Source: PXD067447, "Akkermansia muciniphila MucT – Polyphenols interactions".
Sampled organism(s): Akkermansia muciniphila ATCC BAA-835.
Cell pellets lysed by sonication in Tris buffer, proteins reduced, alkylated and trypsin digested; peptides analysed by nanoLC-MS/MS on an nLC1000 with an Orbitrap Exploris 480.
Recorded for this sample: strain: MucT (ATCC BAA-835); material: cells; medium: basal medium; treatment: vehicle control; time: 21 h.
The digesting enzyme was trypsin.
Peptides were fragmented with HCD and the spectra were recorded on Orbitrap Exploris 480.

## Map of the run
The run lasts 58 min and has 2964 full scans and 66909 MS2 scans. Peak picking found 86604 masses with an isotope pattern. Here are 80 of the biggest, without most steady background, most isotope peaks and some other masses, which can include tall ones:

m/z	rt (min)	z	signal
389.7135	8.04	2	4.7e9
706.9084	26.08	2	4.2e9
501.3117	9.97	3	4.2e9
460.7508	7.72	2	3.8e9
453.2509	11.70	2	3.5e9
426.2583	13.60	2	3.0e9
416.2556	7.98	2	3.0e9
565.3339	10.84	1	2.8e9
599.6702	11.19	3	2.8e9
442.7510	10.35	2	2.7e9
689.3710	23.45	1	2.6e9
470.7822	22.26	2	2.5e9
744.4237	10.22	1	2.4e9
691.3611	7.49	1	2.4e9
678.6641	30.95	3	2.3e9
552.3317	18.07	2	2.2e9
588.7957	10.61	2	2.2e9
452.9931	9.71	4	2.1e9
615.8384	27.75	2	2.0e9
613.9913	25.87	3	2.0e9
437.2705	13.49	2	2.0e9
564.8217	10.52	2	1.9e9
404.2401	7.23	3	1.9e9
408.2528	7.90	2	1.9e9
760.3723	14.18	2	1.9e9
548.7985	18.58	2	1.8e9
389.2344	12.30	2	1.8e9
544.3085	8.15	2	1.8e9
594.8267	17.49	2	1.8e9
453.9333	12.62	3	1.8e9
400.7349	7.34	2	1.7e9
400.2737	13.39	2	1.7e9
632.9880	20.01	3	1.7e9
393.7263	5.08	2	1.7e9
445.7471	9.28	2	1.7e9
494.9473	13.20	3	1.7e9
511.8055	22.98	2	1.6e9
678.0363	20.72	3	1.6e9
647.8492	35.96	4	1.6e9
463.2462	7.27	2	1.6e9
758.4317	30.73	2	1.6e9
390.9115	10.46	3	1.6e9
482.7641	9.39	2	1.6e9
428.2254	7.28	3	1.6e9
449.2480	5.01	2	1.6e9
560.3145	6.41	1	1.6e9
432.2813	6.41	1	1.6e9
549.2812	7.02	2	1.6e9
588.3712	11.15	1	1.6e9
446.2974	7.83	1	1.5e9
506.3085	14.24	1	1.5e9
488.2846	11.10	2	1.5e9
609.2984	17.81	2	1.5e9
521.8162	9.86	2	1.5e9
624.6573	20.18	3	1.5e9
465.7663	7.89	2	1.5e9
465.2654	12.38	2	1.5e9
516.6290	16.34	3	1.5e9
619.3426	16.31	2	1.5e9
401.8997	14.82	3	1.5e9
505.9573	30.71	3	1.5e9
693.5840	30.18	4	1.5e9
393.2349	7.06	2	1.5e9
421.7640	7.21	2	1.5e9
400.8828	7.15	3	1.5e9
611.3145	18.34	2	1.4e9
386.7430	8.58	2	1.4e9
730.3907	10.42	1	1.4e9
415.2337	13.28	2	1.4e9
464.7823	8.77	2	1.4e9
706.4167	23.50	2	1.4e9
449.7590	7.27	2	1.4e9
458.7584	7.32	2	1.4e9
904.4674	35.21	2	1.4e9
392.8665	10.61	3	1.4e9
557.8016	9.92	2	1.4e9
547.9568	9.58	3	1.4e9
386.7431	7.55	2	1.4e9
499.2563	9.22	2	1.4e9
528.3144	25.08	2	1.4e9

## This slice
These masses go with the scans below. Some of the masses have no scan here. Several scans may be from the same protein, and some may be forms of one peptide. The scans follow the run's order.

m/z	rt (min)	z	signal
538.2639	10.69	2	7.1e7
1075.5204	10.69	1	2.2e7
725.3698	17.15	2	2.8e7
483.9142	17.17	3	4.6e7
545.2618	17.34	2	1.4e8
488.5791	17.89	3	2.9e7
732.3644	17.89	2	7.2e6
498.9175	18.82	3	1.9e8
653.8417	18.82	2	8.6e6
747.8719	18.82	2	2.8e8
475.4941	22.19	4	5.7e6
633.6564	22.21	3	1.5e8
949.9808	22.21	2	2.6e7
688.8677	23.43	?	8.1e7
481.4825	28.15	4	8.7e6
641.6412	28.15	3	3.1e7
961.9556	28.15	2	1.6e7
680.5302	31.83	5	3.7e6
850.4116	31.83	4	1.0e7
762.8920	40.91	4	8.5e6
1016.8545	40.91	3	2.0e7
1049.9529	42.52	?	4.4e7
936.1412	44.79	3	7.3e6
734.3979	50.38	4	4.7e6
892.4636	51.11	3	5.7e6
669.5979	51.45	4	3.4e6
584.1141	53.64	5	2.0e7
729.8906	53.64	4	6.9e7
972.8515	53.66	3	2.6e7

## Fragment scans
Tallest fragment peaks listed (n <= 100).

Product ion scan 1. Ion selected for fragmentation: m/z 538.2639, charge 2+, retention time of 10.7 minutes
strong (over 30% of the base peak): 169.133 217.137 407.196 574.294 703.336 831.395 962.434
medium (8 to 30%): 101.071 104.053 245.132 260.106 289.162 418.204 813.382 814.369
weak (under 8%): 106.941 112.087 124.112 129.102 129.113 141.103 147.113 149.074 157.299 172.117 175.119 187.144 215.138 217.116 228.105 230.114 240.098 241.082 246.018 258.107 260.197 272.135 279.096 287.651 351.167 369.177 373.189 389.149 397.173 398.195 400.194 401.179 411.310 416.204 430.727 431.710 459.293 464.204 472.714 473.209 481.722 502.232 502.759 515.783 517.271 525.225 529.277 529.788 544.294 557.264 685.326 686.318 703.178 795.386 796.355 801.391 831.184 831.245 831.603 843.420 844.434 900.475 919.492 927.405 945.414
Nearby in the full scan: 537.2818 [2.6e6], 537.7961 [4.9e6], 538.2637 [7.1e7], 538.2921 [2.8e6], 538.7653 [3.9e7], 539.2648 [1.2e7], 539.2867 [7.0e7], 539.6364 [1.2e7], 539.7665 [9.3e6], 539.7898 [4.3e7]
Call: IMQEGVENR
Est. probability: 99%
Peaks accounted for:
- 101.071: imm Q
- 104.053: imm M
- 112.087: imm R-17
- 129.113: imm R
- 175.119: y1
- 217.137: a2
- 230.114: int QE-28
- 240.098: int QE-18
- 245.132: b2
- 258.107: int QE
- 260.106: int MQ
- 272.135: y2-17
- 287.651: y5^2
- 289.162: y2
- 373.189: b3
- 389.149: int MQE
- 400.194: y3-18
- 401.179: y3-17
- 407.196: y7-18^2
- 416.204: y7^2
- 418.204: y3
- 472.714: y8-18^2
- 473.209: y8-17^2
- 481.722: y8^2
- 502.232: b4
- 517.271: y4
- 557.264: y5-17
- 574.294: y5
- 685.326: y6-18
- 703.336: y6
- 813.382: y7-18
- 814.369: y7-17
- 831.395: y7
- 945.414: y8-17
- 962.434: y8

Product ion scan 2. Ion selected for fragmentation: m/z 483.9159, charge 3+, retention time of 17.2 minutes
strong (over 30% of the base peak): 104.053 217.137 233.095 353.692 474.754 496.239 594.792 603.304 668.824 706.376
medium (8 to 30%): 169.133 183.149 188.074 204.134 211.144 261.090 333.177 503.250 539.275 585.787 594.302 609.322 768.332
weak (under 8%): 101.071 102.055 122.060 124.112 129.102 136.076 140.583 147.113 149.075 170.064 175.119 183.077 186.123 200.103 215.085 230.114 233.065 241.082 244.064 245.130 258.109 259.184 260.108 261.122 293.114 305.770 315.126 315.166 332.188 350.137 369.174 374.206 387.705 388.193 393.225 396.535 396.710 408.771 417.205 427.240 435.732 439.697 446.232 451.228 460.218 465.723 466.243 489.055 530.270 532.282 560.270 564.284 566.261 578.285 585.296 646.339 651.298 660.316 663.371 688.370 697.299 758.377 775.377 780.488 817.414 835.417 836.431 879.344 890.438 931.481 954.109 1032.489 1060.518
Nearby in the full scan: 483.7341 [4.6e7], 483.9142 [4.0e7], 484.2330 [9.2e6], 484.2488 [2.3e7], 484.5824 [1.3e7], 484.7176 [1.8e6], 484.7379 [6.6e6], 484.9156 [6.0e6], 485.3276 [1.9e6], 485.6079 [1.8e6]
Relative to scan 1, this peptide measures about 374.21 Da heavier. Recurring here: scan 1's b2 and y1. Moved by the same mass, divided by the ion's charge: scan 1's y2 to 663.371 (y5 here), y5^2 to 474.754 (y8^2 here), y7^2 to 603.304 (y10^2 here), y8^2 to 668.824 (y11^2 here).
Call: IMQEGVENRFAR
Est. probability: 99%
Peaks accounted for:
- 101.071: imm Q
- 102.055: imm E
- 104.053: imm M
- 175.119: y1
- 217.137: a2
- 230.114: int QE-28
- 245.130: b2
- 258.109: int QE
- 260.108: int MQ
- 332.188: y5^2
- 387.705: y6-18^2
- 388.193: y6-17^2
- 393.225: y3
- 396.710: y6^2
- 466.243: y8-17^2
- 474.754: y8^2
- 530.270: y9-18^2
- 539.275: y9^2
- 594.302: y10-18^2
- 594.792: y10-17^2
- 603.304: y10^2
- 646.339: y5-17
- 660.316: y11-17^2
- 663.371: y5
- 668.824: y11^2
- 775.377: y6-17
- 931.481: y8-17
- 1060.518: y9-17
Likely interfering peptide: MEPIYEGK/2 at m/z 483.73, with y1 147.113, y2 204.134, b2 261.090, y3 333.177, y4 496.239, y5 609.322, y6 706.376, y7 835.417

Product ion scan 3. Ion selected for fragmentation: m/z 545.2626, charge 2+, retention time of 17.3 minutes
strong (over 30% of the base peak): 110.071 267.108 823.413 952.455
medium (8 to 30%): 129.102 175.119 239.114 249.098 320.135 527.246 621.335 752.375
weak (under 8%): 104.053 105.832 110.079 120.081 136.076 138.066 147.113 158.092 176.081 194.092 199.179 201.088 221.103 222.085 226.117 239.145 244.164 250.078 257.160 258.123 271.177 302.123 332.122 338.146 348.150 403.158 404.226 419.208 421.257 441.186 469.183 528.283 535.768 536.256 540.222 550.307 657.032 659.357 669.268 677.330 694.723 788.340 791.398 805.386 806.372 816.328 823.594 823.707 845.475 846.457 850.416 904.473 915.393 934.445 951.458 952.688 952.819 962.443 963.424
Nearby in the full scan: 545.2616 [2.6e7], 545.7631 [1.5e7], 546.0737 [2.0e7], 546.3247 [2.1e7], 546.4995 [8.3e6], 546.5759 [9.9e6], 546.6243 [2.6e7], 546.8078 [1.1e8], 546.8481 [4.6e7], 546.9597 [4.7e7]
Call: HEAMAEFVR
Est. probability: 99%
Peaks accounted for:
- 104.053: imm M
- 110.071: imm H
- 120.081: imm F
- 158.092: y1-17
- 175.119: y1
- 201.088: int EA
- 239.114: a2
- 249.098: b2-18
- 257.160: y2-17
- 267.108: b2
- 320.135: b3-18
- 338.146: b3
- 404.226: y3-17
- 421.257: y3
- 469.183: b4
- 536.256: prec-18^2
- 540.222: b5
- 621.335: y5
- 669.268: b6
- 752.375: y6
- 788.340: a7
- 816.328: b7
- 823.413: y7
- 934.445: y8-18
- 952.455: y8

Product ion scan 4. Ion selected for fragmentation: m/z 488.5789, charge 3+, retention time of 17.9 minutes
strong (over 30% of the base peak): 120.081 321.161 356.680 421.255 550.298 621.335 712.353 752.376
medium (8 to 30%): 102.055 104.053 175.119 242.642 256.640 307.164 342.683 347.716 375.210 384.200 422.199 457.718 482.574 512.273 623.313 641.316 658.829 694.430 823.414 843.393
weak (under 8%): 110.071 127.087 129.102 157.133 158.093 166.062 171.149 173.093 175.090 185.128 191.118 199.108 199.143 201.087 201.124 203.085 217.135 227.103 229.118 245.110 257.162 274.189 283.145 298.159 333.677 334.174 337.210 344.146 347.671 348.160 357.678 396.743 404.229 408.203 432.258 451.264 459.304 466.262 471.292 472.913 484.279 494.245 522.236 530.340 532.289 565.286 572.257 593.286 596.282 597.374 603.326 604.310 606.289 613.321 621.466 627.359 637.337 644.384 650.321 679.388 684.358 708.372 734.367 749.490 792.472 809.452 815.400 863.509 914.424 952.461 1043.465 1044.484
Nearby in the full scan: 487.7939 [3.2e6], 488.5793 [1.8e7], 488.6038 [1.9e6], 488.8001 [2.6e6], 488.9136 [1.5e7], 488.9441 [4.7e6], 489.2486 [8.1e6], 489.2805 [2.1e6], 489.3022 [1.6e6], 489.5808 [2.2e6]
Against scan 3, the neutral mass is about 374.20 Da heavier. The peaks in common include that scan's y1, y3, y5, y6, y7 and y8. Moved by the same mass: that scan's b2 to 641.316 (b5 here), b3 to 712.353 (b6 here), b4 to 843.393 (b7 here), b5 to 914.424 (b8 here), b6 to 1043.465 (b9 here).
Call: FARHEAMAEFVR
Est. probability: 99%
Peaks accounted for:
- 102.055: imm E
- 104.053: imm M
- 110.071: imm H
- 120.081: imm F
- 158.093: y1-17
- 173.093: int EA-28
- 175.090: int AM-28
- 175.119: y1
- 191.118: a2
- 201.087: int EA
- 203.085: int AM
- 256.640: b4^2
- 257.162: y2-17
- 274.189: y2
- 321.161: b5^2
- 347.671: b6-18^2
- 356.680: b6^2
- 375.210: b3
- 404.229: y3-17
- 421.255: y3
- 422.199: b7^2
- 457.718: b8^2
- 482.574: prec-18^3
- 484.279: a4
- 494.245: int ARHE
- 512.273: b4
- 522.236: b9^2
- 532.289: y4-18
- 550.298: y4
- 603.326: y5-18
- 604.310: y5-17
- 613.321: a5
- 621.335: y5
- 623.313: y10^2
- 641.316: b5
- 650.321: y11-17^2
- 658.829: y11^2
- 684.358: a6
- 712.353: b6
- 734.367: y6-18
- 752.376: y6
- 815.400: a7
- 823.414: y7
- 843.393: b7
- 914.424: b8
- 952.461: y8
- 1043.465: b9

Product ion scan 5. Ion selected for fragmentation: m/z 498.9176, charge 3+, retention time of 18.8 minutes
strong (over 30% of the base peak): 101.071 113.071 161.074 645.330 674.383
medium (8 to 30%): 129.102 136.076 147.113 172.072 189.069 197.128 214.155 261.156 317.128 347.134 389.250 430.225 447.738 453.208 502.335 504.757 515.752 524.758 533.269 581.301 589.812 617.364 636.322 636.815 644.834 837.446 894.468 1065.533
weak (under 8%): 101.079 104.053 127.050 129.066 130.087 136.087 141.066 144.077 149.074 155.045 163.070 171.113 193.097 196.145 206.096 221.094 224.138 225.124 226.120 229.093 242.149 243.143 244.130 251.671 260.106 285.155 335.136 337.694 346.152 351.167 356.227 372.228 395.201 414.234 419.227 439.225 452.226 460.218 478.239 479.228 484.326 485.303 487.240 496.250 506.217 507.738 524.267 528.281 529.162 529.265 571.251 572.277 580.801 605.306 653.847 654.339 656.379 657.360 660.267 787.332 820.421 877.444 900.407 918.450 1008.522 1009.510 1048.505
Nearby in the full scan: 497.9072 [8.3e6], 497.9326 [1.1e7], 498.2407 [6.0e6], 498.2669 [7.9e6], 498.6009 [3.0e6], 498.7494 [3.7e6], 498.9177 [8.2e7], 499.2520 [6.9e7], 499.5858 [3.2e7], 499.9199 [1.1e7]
Call: GMQLGNGYGDLKNK
Est. probability: 99%
Peaks accounted for:
- 101.071: imm Q
- 104.053: imm M
- 129.102: y1-18
- 130.087: y1-17
- 136.076: imm Y
- 144.077: int GN-28
- 147.113: y1
- 161.074: a2
- 171.113: int LG
- 172.072: int GN
- 189.069: b2
- 214.155: int QL-28
- 229.093: int GNG
- 242.149: int QL
- 243.143: y2-18
- 244.130: y2-17
- 251.671: y4^2
- 260.106: int MQ
- 261.156: y2
- 285.155: int LGN
- 317.128: b3
- 335.136: int NGY
- 337.694: y6^2
- 356.227: int LKN
- 372.228: y3-17
- 389.250: y3
- 414.234: int GDLK
- 419.227: y7^2
- 439.225: y8-17^2
- 447.738: y8^2
- 484.326: y4-18
- 485.303: y4-17
- 496.250: y9-17^2
- 502.335: y4
- 504.757: y9^2
- 524.267: y10-18^2
- 524.758: y10-17^2
- 533.269: y10^2
- 580.801: y11-18^2
- 581.301: y11-17^2
- 589.812: y11^2
- 617.364: y5
- 644.834: y12-18^2
- 645.330: y12-17^2
- 653.847: y12^2
- 656.379: y6-18
- 657.360: y6-17
- 674.383: y6
- 820.421: y7-17
- 837.446: y7
- 877.444: y8-17
- 894.468: y8
- 1048.505: y10-17
- 1065.533: y10

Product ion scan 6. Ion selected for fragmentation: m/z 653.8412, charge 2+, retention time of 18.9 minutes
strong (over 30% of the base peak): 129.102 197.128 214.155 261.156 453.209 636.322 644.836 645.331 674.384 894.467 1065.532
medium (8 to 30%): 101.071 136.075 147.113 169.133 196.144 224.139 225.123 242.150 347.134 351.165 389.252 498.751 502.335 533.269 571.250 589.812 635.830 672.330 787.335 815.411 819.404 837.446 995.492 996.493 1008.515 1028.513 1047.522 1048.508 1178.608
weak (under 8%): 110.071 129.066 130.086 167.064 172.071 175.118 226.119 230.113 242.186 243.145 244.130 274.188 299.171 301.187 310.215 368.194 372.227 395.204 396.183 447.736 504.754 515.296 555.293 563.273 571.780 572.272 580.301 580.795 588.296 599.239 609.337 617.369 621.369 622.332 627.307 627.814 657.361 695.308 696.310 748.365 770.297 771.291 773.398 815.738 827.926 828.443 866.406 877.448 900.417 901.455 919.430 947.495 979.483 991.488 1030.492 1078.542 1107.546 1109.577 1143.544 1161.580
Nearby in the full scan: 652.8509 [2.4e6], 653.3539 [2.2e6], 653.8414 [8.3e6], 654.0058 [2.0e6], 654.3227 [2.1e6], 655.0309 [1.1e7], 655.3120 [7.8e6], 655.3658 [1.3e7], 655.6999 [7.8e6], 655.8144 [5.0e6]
Against scan 5, this peptide measures about 188.06 Da lighter. The two peak together, so the shorter may have broken off the longer in the ion source. Recurring here: that scan's y6, y7, y8, y8^2, y9^2, y10, y10^2 and y11^2.
Call: QLGNGYGDLKNK
Est. probability: 99%
Peaks accounted for:
- 101.071: a1
- 129.102: y1-18
- 130.086: y1-17
- 136.075: imm Y
- 147.113: y1
- 172.071: int GN
- 214.155: a2
- 224.139: b2-18
- 225.123: b2-17
- 242.150: b2
- 242.186: int LK
- 243.145: y2-18
- 244.130: y2-17
- 261.156: y2
- 299.171: b3
- 372.227: y3-17
- 389.252: y3
- 395.204: b4-18
- 396.183: b4-17
- 447.736: y8^2
- 453.209: b5-17
- 502.335: y4
- 504.754: y9^2
- 533.269: y10^2
- 571.780: b11-18^2
- 572.272: b11-17^2
- 589.812: y11^2
- 644.836: prec-18^2
- 645.331: prec-17^2
- 657.361: y6-17
- 674.384: y6
- 787.335: b8-18
- 837.446: y7
- 877.448: y8-17
- 894.467: y8
- 900.417: b9-18
- 991.488: y9-17
- 1008.515: y9
- 1028.513: b10-18
- 1047.522: y10-18
- 1048.508: y10-17
- 1065.532: y10
- 1143.544: b11-17
- 1161.580: y11-17
- 1178.608: y11

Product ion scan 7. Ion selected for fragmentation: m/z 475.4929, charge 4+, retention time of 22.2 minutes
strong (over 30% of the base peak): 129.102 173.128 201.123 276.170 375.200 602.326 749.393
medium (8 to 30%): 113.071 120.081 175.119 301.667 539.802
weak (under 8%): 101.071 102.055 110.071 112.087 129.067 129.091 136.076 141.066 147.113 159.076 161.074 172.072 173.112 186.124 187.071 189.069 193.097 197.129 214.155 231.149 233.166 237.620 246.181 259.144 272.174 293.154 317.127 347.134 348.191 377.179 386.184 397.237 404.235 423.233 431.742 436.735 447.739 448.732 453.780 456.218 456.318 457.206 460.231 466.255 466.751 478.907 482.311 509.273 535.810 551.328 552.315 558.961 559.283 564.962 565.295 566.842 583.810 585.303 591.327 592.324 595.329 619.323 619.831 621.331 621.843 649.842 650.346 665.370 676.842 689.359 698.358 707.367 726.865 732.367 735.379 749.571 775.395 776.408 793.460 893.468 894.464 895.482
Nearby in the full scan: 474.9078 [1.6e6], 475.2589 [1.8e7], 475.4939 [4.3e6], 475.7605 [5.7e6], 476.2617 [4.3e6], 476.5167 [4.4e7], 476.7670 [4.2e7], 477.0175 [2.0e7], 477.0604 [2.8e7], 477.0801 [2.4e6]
Relative to scan 5, the neutral mass is about 404.21 Da heavier. Recurring here: scan 5's b2 and b3. Shifted by that mass, divided by the ion's charge: scan 5's y1 to 551.328 (y4 here), y2 to 665.370 (y5 here), y3 to 793.460 (y6 here), y4^2 to 453.780 (y7^2 here), y6^2 to 539.802 (y9^2 here).
Call: GMQLGNGYGDLKNKTFR
Est. probability: 99%
Peaks accounted for:
- 101.071: imm Q
- 112.087: imm R-17
- 120.081: imm F
- 136.076: imm Y
- 161.074: a2
- 175.119: y1
- 189.069: b2
- 276.170: y4^2
- 317.127: b3
- 397.237: y6^2
- 423.233: y3
- 453.780: y7^2
- 539.802: y9^2
- 551.328: y4
- 621.331: y10^2
- 649.842: y11^2
- 650.346: y11^2+i
- 665.370: y5
- 698.358: y12-17^2
- 726.865: y13-17^2
- 735.379: y13^2
- 793.460: y6

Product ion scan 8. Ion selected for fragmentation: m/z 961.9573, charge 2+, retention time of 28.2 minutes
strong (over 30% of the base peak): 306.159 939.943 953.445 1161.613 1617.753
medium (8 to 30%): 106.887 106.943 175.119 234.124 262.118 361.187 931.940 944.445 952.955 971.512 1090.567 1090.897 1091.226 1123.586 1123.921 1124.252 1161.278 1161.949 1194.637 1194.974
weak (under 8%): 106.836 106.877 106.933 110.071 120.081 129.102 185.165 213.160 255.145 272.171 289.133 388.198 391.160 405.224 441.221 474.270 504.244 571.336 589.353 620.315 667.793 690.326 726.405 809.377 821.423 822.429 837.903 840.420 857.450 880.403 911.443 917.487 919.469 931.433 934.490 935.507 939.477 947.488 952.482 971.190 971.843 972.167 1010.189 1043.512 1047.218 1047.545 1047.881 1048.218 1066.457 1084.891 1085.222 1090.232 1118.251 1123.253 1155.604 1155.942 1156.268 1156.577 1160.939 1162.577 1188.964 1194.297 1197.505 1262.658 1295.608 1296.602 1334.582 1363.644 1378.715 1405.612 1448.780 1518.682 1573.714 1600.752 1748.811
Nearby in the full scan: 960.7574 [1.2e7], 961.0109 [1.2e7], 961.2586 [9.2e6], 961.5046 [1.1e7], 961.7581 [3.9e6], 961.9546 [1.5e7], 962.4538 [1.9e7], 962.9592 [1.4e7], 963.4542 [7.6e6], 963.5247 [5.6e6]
Call: TFRIAHMGELTMNDMR
Est. probability: 99%
Peaks accounted for:
- 110.071: imm H
- 120.081: imm F
- 175.119: y1
- 289.133: y2-17
- 306.159: y2
- 388.198: b3-17
- 405.224: b3
- 571.336: b5-18
- 589.353: b5
- 620.315: b11-18^2
- 667.793: y11^2
- 726.405: b6
- 809.377: b14^2
- 837.903: y14^2
- 840.420: b7-17
- 857.450: b7
- 880.403: y7
- 911.443: y15^2
- 952.955: prec-18^2
- 953.445: prec-17^2
- 1043.512: b9
- 1066.457: y9
- 1156.577: b10
- 1197.505: y10
- 1334.582: y11
- 1405.612: y12
- 1518.682: y13
- 1600.752: b14-17
- 1617.753: b14
- 1748.811: b15

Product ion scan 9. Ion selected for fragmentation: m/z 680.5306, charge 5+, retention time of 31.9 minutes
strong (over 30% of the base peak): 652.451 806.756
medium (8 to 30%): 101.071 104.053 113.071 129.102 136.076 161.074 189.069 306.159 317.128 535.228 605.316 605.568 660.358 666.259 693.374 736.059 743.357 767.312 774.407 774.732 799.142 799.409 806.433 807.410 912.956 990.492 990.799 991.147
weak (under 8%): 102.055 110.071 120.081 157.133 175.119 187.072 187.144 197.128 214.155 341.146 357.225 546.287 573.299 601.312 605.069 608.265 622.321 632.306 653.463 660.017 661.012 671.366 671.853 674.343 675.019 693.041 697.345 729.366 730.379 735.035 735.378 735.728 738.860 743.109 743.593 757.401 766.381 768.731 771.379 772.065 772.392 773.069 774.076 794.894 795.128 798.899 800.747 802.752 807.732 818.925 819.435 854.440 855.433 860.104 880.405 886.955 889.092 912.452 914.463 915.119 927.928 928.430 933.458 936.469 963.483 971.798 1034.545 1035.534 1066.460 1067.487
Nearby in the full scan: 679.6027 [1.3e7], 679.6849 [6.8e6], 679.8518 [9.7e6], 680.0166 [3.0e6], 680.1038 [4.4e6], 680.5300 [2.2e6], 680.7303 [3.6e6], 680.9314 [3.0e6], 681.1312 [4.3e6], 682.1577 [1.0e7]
Compared with scan 8, the neutral mass is about 1475.72 Da heavier. Recurring here: scan 8's y1, y2, y7 and y9.
Call: GMQLGNGYGDLKNKTFRIAHMGELTMNDMR
Est. probability: 99%
Peaks accounted for:
- 101.071: imm Q
- 102.055: imm E
- 104.053: imm M
- 110.071: imm H
- 120.081: imm F
- 136.076: imm Y
- 161.074: a2
- 175.119: y1
- 189.069: b2
- 306.159: y2
- 317.128: b3
- 535.228: y4
- 666.259: y5
- 738.860: b14^2
- 767.312: y6
- 802.752: y20^3
- 860.104: y22^3
- 880.405: y7
- 914.463: y23^3
- 933.458: y24^3
- 990.492: y26^3
- 1066.460: y9

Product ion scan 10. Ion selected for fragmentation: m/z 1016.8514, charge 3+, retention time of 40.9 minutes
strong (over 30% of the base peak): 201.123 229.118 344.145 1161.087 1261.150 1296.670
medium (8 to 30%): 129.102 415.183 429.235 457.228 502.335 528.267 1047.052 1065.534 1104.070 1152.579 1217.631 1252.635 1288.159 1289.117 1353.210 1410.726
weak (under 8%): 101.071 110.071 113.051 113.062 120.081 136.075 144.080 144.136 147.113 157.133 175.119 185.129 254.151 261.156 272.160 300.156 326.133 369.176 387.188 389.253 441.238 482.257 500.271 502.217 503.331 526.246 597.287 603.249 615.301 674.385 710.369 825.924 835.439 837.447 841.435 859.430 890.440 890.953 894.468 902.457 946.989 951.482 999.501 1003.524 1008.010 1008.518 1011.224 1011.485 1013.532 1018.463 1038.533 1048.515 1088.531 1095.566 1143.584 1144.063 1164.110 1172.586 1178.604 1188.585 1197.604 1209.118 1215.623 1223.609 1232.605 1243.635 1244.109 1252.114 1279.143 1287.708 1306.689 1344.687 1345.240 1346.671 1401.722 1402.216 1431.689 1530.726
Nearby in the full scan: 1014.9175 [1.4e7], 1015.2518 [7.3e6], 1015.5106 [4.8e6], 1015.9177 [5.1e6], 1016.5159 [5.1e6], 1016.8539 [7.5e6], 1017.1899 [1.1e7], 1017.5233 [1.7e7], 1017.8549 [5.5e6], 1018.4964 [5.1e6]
Compared with scan 5, this peptide measures about 1553.80 Da heavier. The peaks in common include that scan's y1, y2, y3, y4, y6, y7, y8 and y10.
Call: DIDIASLNNSLIERGMQLGNGYGDLKNK
Est. probability: 99%
Peaks accounted for:
- 101.071: imm Q
- 129.102: y1-18
- 136.075: imm Y
- 147.113: y1
- 157.133: int IA-28
- 185.129: int IA
- 201.123: a2
- 229.118: b2
- 254.151: int IAS-18
- 261.156: y2
- 272.160: int IAS
- 300.156: int DIA
- 326.133: b3-18
- 344.145: b3
- 387.188: int DIAS
- 389.253: y3
- 429.235: a4
- 457.228: b4
- 500.271: a5
- 502.335: y4
- 528.267: b5
- 597.287: b6-18
- 615.301: b6
- 674.385: y6
- 710.369: b7-18
- 825.924: y15^2
- 837.447: y7
- 890.440: y16^2
- 894.468: y8
- 946.989: y17^2
- 1003.524: y18^2
- 1008.518: y9
- 1038.533: y19-17^2
- 1047.052: y19^2
- 1048.515: y10-17
- 1065.534: y10
- 1095.566: y20-17^2
- 1104.070: y20^2
- 1152.579: y21-17^2
- 1161.087: y21^2
- 1178.604: y11
- 1209.118: y22-17^2
- 1217.631: y22^2
- 1252.635: b12-17
- 1261.150: y23^2
- 1288.159: y24-17^2
- 1296.670: y24^2
- 1306.689: y12
- 1344.687: y25-17^2
- 1353.210: y25^2
- 1401.722: y26-18^2
- 1402.216: y26-17^2
- 1410.726: y26^2

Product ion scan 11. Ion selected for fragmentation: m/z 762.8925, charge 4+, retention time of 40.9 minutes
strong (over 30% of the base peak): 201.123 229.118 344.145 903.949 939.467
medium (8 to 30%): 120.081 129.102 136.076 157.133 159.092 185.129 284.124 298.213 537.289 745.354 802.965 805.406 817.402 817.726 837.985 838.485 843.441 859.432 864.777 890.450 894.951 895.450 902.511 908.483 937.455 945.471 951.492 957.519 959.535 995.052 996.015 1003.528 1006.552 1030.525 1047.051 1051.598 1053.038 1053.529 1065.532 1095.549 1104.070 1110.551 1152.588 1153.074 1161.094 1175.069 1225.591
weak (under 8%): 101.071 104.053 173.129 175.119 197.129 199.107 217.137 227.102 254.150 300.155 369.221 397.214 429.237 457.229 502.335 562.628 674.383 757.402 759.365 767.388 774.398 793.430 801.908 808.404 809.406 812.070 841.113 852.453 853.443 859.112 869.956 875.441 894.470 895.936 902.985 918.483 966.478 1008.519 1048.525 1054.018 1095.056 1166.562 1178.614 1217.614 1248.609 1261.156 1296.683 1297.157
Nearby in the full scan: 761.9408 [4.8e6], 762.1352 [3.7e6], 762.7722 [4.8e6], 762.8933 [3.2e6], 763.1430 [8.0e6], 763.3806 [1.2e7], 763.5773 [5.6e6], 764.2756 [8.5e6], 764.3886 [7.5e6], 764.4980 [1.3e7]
Same neutral mass as scan 10, at another charge and at about the same time. Recurring here: scan 10's y16^2, y18^2, y19^2, y20^2, y21^2, y22^2, y23^2 and y24^2.
Call: DIDIASLNNSLIERGMQLGNGYGDLKNK
Est. probability: 99%
Peaks accounted for:
- 101.071: imm Q
- 104.053: imm M
- 129.102: y1-18
- 136.076: imm Y
- 201.123: a2
- 229.118: b2
- 300.155: int DIA
- 344.145: b3
- 429.237: a4
- 457.229: b4
- 502.335: y4
- 674.383: y6
- 774.398: y21^3
- 817.402: y15-17^2
- 841.113: y23^3
- 864.777: y24^3
- 890.450: y16^2
- 894.470: y8
- 1003.528: y18^2
- 1008.519: y9
- 1047.051: y19^2
- 1048.525: y10-17
- 1065.532: y10
- 1095.056: y20-18^2
- 1095.549: y20-17^2
- 1104.070: y20^2
- 1152.588: y21-17^2
- 1161.094: y21^2
- 1178.614: y11
- 1217.614: y22^2
- 1261.156: y23^2
- 1296.683: y24^2

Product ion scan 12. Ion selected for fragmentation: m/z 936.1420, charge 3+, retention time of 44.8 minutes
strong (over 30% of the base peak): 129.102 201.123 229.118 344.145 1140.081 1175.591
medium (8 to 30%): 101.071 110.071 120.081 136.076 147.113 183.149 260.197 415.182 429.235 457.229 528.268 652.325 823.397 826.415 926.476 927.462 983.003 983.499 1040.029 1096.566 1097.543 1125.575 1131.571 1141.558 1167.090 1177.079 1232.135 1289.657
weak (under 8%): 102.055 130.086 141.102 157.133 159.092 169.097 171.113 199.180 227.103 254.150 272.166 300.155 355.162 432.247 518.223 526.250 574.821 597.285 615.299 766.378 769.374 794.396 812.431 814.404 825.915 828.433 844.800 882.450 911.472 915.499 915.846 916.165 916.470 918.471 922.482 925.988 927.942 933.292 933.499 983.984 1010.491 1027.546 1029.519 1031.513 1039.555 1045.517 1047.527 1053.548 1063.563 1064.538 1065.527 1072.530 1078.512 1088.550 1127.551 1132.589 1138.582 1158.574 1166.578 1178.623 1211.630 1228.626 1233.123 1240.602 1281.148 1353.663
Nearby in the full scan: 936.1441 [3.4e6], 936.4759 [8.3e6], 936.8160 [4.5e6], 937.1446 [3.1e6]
Relative to scan 10, the neutral mass is about 242.13 Da lighter. Recurring here: scan 10's b2, b3, b4, b5, b6 and y1. Shifted by that mass: scan 10's y6 to 432.247 (y4 here), y8 to 652.325 (y6 here), y9 to 766.378 (y7 here), y10 to 823.397 (y8 here), y12 to 1064.538 (y10 here).
Call: DIDIASLNNSLIERGMQLGNGYGDLK
Est. probability: 99%
Peaks accounted for:
- 101.071: imm Q
- 102.055: imm E
- 129.102: y1-18
- 130.086: y1-17
- 136.076: imm Y
- 147.113: y1
- 171.113: int LG
- 201.123: a2
- 229.118: b2
- 260.197: y2
- 300.155: int DIA
- 344.145: b3
- 429.235: a4
- 432.247: y4
- 457.229: b4
- 528.268: b5
- 597.285: b6-18
- 615.299: b6
- 652.325: y6
- 766.378: y7
- 769.374: y14^2
- 823.397: y8
- 825.915: y15^2
- 826.415: y15^2+i
- 882.450: y16^2
- 918.471: y9-18
- 925.988: y17^2
- 927.462: b17-17^2
- 983.003: y18^2
- 983.499: b18-18^2
- 983.984: b18-17^2
- 1031.513: y19-17^2
- 1040.029: y19^2
- 1047.527: y10-17
- 1064.538: y10
- 1096.566: y20^2
- 1097.543: b21-18^2
- 1131.571: y21-17^2
- 1138.582: b11-18
- 1140.081: y21^2
- 1166.578: y22-18^2
- 1167.090: y22-17^2
- 1175.591: y22^2
- 1232.135: y23^2
- 1281.148: y24-17^2
- 1289.657: y24^2

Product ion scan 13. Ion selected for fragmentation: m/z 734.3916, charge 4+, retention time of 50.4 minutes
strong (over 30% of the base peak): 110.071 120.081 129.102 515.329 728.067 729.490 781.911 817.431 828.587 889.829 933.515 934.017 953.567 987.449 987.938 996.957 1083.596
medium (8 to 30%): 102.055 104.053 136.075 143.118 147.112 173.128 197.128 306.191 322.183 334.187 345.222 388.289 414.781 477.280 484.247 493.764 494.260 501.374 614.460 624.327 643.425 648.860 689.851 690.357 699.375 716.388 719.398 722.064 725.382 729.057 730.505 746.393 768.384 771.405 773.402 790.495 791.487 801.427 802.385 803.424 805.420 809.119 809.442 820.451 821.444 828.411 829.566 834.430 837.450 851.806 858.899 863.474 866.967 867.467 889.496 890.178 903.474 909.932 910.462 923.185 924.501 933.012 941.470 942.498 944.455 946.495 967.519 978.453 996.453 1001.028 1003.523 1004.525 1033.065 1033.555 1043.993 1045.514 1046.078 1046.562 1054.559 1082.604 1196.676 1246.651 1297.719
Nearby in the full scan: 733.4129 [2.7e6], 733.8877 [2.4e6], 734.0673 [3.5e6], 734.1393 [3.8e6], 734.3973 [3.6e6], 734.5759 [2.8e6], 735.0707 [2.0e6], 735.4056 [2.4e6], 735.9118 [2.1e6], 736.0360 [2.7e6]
Call: IAHM[Oxidation]GELTMNDMRSITSSIVDILKLK isolated at M+2
Est. probability: 40%
Also possible: IAHMGELTM[Oxidation]NDMRSITSSIVDILKLK isolated at M+2 25%; IAHMGELTMNDM[Oxidation]RSITSSIVDILKLK isolated at M+2 20%
The fragments leave the site open.
Fragments explained for the leading candidate:
- 102.055: imm E
- 104.053: imm M
- 110.071: imm H
- 129.102: y1-18
- 147.112: y1
- 322.183: b3
- 388.289: y3
- 414.781: y7^2
- 501.374: y4
- 614.460: y5
- 729.490: y6
- 768.384: b7
- 805.420: b8-64
- 858.899: b15^2
- 987.449: b18-18^2
- 987.938: b18-17^2
- 996.453: b18^2
- 996.957: b18^2+i
- 1043.993: b19-18^2

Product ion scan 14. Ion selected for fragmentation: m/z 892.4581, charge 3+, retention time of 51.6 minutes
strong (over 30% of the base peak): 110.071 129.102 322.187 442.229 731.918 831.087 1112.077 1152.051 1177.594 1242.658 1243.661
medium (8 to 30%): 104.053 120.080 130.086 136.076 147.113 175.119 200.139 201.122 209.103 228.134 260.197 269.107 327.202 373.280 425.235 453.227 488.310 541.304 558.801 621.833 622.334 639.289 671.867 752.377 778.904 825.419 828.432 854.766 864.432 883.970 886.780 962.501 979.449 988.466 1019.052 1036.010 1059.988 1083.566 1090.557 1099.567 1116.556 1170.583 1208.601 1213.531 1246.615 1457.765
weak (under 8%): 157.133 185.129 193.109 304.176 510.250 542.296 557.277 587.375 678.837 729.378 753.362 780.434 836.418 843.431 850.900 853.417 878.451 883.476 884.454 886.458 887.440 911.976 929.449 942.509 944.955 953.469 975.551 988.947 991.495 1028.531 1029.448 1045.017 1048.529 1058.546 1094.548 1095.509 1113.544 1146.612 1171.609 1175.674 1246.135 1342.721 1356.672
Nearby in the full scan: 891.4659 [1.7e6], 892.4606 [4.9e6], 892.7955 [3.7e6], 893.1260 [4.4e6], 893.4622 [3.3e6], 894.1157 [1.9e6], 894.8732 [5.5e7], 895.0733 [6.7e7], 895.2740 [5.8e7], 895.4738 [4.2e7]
Call: IAHMGELTMNDMRSITSSIVDILK
Est. probability: 99%
Peaks accounted for:
- 104.053: imm M
- 110.071: imm H
- 129.102: y1-18
- 130.086: y1-17
- 147.113: y1
- 157.133: a2
- 185.129: b2
- 201.122: int SI
- 209.103: int AH
- 260.197: y2
- 269.107: int HM
- 304.176: b3-18
- 322.187: b3
- 373.280: y3
- 425.235: a4
- 453.227: b4
- 488.310: y4
- 510.250: b5
- 587.375: y5
- 639.289: b6
- 731.918: y13^2
- 752.377: b7
- 780.434: y14-18^2
- 831.087: y22^3
- 850.900: b15^2
- 853.417: b8
- 854.766: y23^3
- 886.458: prec-18^3
- 886.780: prec-17^3
- 911.976: y16^2
- 944.955: b17^2
- 962.501: y17^2
- 979.449: b18-18^2
- 988.466: b18^2
- 1019.052: y18^2
- 1036.010: b19-18^2
- 1045.017: b19^2
- 1083.566: y19^2
- 1094.548: b20^2
- 1112.077: y20^2
- 1152.051: b21^2
- 1175.674: y11
- 1177.594: y21^2
- 1208.601: b22^2
- 1213.531: b11
- 1246.135: y22^2

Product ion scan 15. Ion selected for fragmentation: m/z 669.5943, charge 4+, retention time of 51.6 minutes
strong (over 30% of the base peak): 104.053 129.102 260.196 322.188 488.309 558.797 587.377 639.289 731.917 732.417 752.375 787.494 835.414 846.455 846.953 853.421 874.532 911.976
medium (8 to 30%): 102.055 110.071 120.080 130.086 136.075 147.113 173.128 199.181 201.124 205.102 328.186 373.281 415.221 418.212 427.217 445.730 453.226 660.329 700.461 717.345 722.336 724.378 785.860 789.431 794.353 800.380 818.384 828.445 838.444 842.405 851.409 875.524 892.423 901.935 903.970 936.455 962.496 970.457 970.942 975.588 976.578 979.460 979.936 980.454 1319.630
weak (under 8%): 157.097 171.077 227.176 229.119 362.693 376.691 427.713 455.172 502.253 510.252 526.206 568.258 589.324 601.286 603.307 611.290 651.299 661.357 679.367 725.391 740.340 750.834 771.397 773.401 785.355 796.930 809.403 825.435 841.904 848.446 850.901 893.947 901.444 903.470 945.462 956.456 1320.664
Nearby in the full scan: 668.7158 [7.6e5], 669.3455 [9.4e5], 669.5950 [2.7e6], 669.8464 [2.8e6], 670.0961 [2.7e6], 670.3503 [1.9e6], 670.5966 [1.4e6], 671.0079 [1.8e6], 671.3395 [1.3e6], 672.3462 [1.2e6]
The same neutral mass as scan 14, in a different charge state and at about the same time. Recurring here: that scan's y1, y2, y3, y4, y5, y13^2, y16^2 and y17^2.
Call: IAHMGELTMNDMRSITSSIVDILK
Est. probability: 99%
Peaks accounted for:
- 102.055: imm E
- 104.053: imm M
- 110.071: imm H
- 129.102: y1-18
- 130.086: y1-17
- 147.113: y1
- 173.128: int SI-28
- 199.181: int IL-28
- 201.124: int SI
- 227.176: int IL
- 229.119: int DI
- 260.196: y2
- 322.188: b3
- 328.186: int IVD
- 373.281: y3
- 376.691: b7^2
- 415.221: int SIVD
- 418.212: b8-18^2
- 427.217: b8^2
- 453.226: b4
- 455.172: int HMGE
- 488.309: y4
- 510.252: b5
- 587.377: y5
- 601.286: b16^3
- 639.289: b6
- 700.461: y6
- 724.378: a7
- 731.917: y13^2
- 732.417: y13^2+i
- 750.834: b13^2
- 752.375: b7
- 785.355: b14-18^2
- 785.860: b14-18^2+i
- 787.494: y7
- 789.431: y14^2
- 794.353: b14^2
- 825.435: a8
- 835.414: b8-18
- 841.904: b15-18^2
- 842.405: b15-18^2+i
- 846.455: y15^2
- 846.953: y15^2+i
- 850.901: b15^2
- 851.409: b15^2+i
- 853.421: b8
- 874.532: y8
- 892.423: b16-18^2
- 903.470: y16-17^2
- 903.970: y16-17^2+i
- 911.976: y16^2
- 962.496: y17^2
- 979.460: b18-18^2
- 979.936: b18-17^2

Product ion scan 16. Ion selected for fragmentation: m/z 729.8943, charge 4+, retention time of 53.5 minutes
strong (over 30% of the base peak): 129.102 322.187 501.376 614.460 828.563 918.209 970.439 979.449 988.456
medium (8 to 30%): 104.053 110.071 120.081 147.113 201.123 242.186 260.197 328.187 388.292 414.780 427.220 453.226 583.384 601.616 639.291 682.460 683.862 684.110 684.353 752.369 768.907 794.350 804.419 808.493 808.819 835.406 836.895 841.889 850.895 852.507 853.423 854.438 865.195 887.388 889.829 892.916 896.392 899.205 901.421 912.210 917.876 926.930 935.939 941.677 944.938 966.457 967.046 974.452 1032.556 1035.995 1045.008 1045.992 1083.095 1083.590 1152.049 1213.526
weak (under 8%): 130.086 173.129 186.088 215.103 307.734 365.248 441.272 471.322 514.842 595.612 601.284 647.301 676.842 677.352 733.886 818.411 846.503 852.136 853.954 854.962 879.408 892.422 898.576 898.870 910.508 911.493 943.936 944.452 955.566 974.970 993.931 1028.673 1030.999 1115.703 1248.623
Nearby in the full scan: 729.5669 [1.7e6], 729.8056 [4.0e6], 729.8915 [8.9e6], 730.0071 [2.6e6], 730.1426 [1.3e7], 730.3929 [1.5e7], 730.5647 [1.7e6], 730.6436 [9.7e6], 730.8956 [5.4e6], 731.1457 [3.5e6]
Against scan 14, the neutral mass is about 241.20 Da heavier. Recurring here: that scan's b11, b15^2, b17^2, b18^2, b19^2, b21^2, y1 and y2. Moved by the same mass, divided by the ion's charge: that scan's y5 to 828.563 (y7 here), y13^2 to 852.507 (y15^2 here), y16^2 to 1032.556 (y18^2 here), y17^2 to 1083.095 (y19^2 here).
Call: IAHMGELTMNDMRSITSSIVDILKLK
Est. probability: 90%
Peaks accounted for:
- 104.053: imm M
- 110.071: imm H
- 129.102: y1-18
- 130.086: y1-17
- 147.113: y1
- 173.129: int SI-28
- 201.123: int SI
- 215.103: int VD
- 242.186: y2-18
- 260.197: y2
- 307.734: y5^2
- 322.187: b3
- 328.187: int IVD
- 365.248: y6^2
- 388.292: y3
- 414.780: y7^2
- 427.220: b8^2
- 441.272: int IVDI
- 453.226: b4
- 471.322: y8^2
- 501.376: y4
- 514.842: y9^2
- 601.284: b16^3
- 601.616: b16^3+i
- 614.460: y5
- 639.291: b6
- 683.862: y24^4
- 684.110: y24^4+i
- 752.369: b7
- 794.350: b14^2
- 828.563: y7
- 835.406: b8-18
- 841.889: b15-18^2
- 850.895: b15^2
- 852.507: y15^2
- 853.423: b8
- 892.422: b16-18^2
- 892.916: b16-17^2
- 901.421: b16^2
- 935.939: b17-18^2
- 944.938: b17^2
- 966.457: b9-18
- 967.046: y17^2
- 979.449: b18-18^2
- 988.456: b18^2
- 1028.673: y9
- 1032.556: y18^2
- 1035.995: b19-18^2
- 1045.008: b19^2
- 1083.095: y19^2
- 1083.590: y19^2+i
- 1115.703: y10
- 1152.049: b21^2
- 1213.526: b11

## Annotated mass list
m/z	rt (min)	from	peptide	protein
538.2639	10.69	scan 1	IMQEGVENR	Alanine--glyoxylate transaminase (B2UQ05)
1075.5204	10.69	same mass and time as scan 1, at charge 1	IMQEGVENR	Alanine--glyoxylate transaminase (B2UQ05)
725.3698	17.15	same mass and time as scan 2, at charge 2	IMQEGVENRFAR	Alanine--glyoxylate transaminase (B2UQ05)
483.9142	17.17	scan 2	IMQEGVENRFAR	Alanine--glyoxylate transaminase (B2UQ05)
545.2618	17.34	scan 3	HEAMAEFVR	Alanine--glyoxylate transaminase (B2UQ05)
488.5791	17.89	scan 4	FARHEAMAEFVR	Alanine--glyoxylate transaminase (B2UQ05)
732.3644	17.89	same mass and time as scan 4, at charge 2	FARHEAMAEFVR	Alanine--glyoxylate transaminase (B2UQ05)
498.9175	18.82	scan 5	GMQLGNGYGDLKNK	Alanine--glyoxylate transaminase (B2UQ05)
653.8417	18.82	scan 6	QLGNGYGDLKNK	Alanine--glyoxylate transaminase (B2UQ05)
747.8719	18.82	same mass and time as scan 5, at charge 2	GMQLGNGYGDLKNK	Alanine--glyoxylate transaminase (B2UQ05)
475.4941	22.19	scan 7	GMQLGNGYGDLKNKTFR	Alanine--glyoxylate transaminase (B2UQ05)
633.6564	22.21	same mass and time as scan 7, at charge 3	GMQLGNGYGDLKNKTFR	Alanine--glyoxylate transaminase (B2UQ05)
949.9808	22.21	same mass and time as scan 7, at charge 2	GMQLGNGYGDLKNKTFR	Alanine--glyoxylate transaminase (B2UQ05)
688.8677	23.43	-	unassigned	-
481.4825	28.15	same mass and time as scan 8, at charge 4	TFRIAHMGELTMNDMR	Alanine--glyoxylate transaminase (B2UQ05)
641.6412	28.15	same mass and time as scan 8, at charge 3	TFRIAHMGELTMNDMR	Alanine--glyoxylate transaminase (B2UQ05)
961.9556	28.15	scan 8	TFRIAHMGELTMNDMR	Alanine--glyoxylate transaminase (B2UQ05)
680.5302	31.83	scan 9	GMQLGNGYGDLKNKTFRIAHMGELTMNDMR	Alanine--glyoxylate transaminase (B2UQ05)
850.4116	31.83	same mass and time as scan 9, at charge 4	GMQLGNGYGDLKNKTFRIAHMGELTMNDMR	Alanine--glyoxylate transaminase (B2UQ05)
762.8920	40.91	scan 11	DIDIASLNNSLIERGMQLGNGYGDLKNK	Alanine--glyoxylate transaminase (B2UQ05)
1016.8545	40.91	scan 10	DIDIASLNNSLIERGMQLGNGYGDLKNK	Alanine--glyoxylate transaminase (B2UQ05)
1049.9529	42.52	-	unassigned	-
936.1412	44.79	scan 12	DIDIASLNNSLIERGMQLGNGYGDLK	Alanine--glyoxylate transaminase (B2UQ05)
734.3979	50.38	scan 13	IAHM[Oxidation]GELTMNDMRSITSSIVDILKLK isolated at M+2 (site uncertain)	Alanine--glyoxylate transaminase (B2UQ05)
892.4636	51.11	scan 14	IAHMGELTMNDMRSITSSIVDILK	Alanine--glyoxylate transaminase (B2UQ05)
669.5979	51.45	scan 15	IAHMGELTMNDMRSITSSIVDILK	Alanine--glyoxylate transaminase (B2UQ05)
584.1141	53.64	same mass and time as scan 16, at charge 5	IAHMGELTMNDMRSITSSIVDILKLK	Alanine--glyoxylate transaminase (B2UQ05)
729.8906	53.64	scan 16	IAHMGELTMNDMRSITSSIVDILKLK	Alanine--glyoxylate transaminase (B2UQ05)
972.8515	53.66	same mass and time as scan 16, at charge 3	IAHMGELTMNDMRSITSSIVDILKLK	Alanine--glyoxylate transaminase (B2UQ05)

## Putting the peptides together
- Scans 1, 2, 3, 4, 5, 6, 7, 8, 9, 10, 11, 12, 13, 14, 15 and 16: 13 peptides of Alanine--glyoxylate transaminase (Amuc_0703, B2UQ05). These scans cover residues 253-273 and 301-357 of its 357 residues.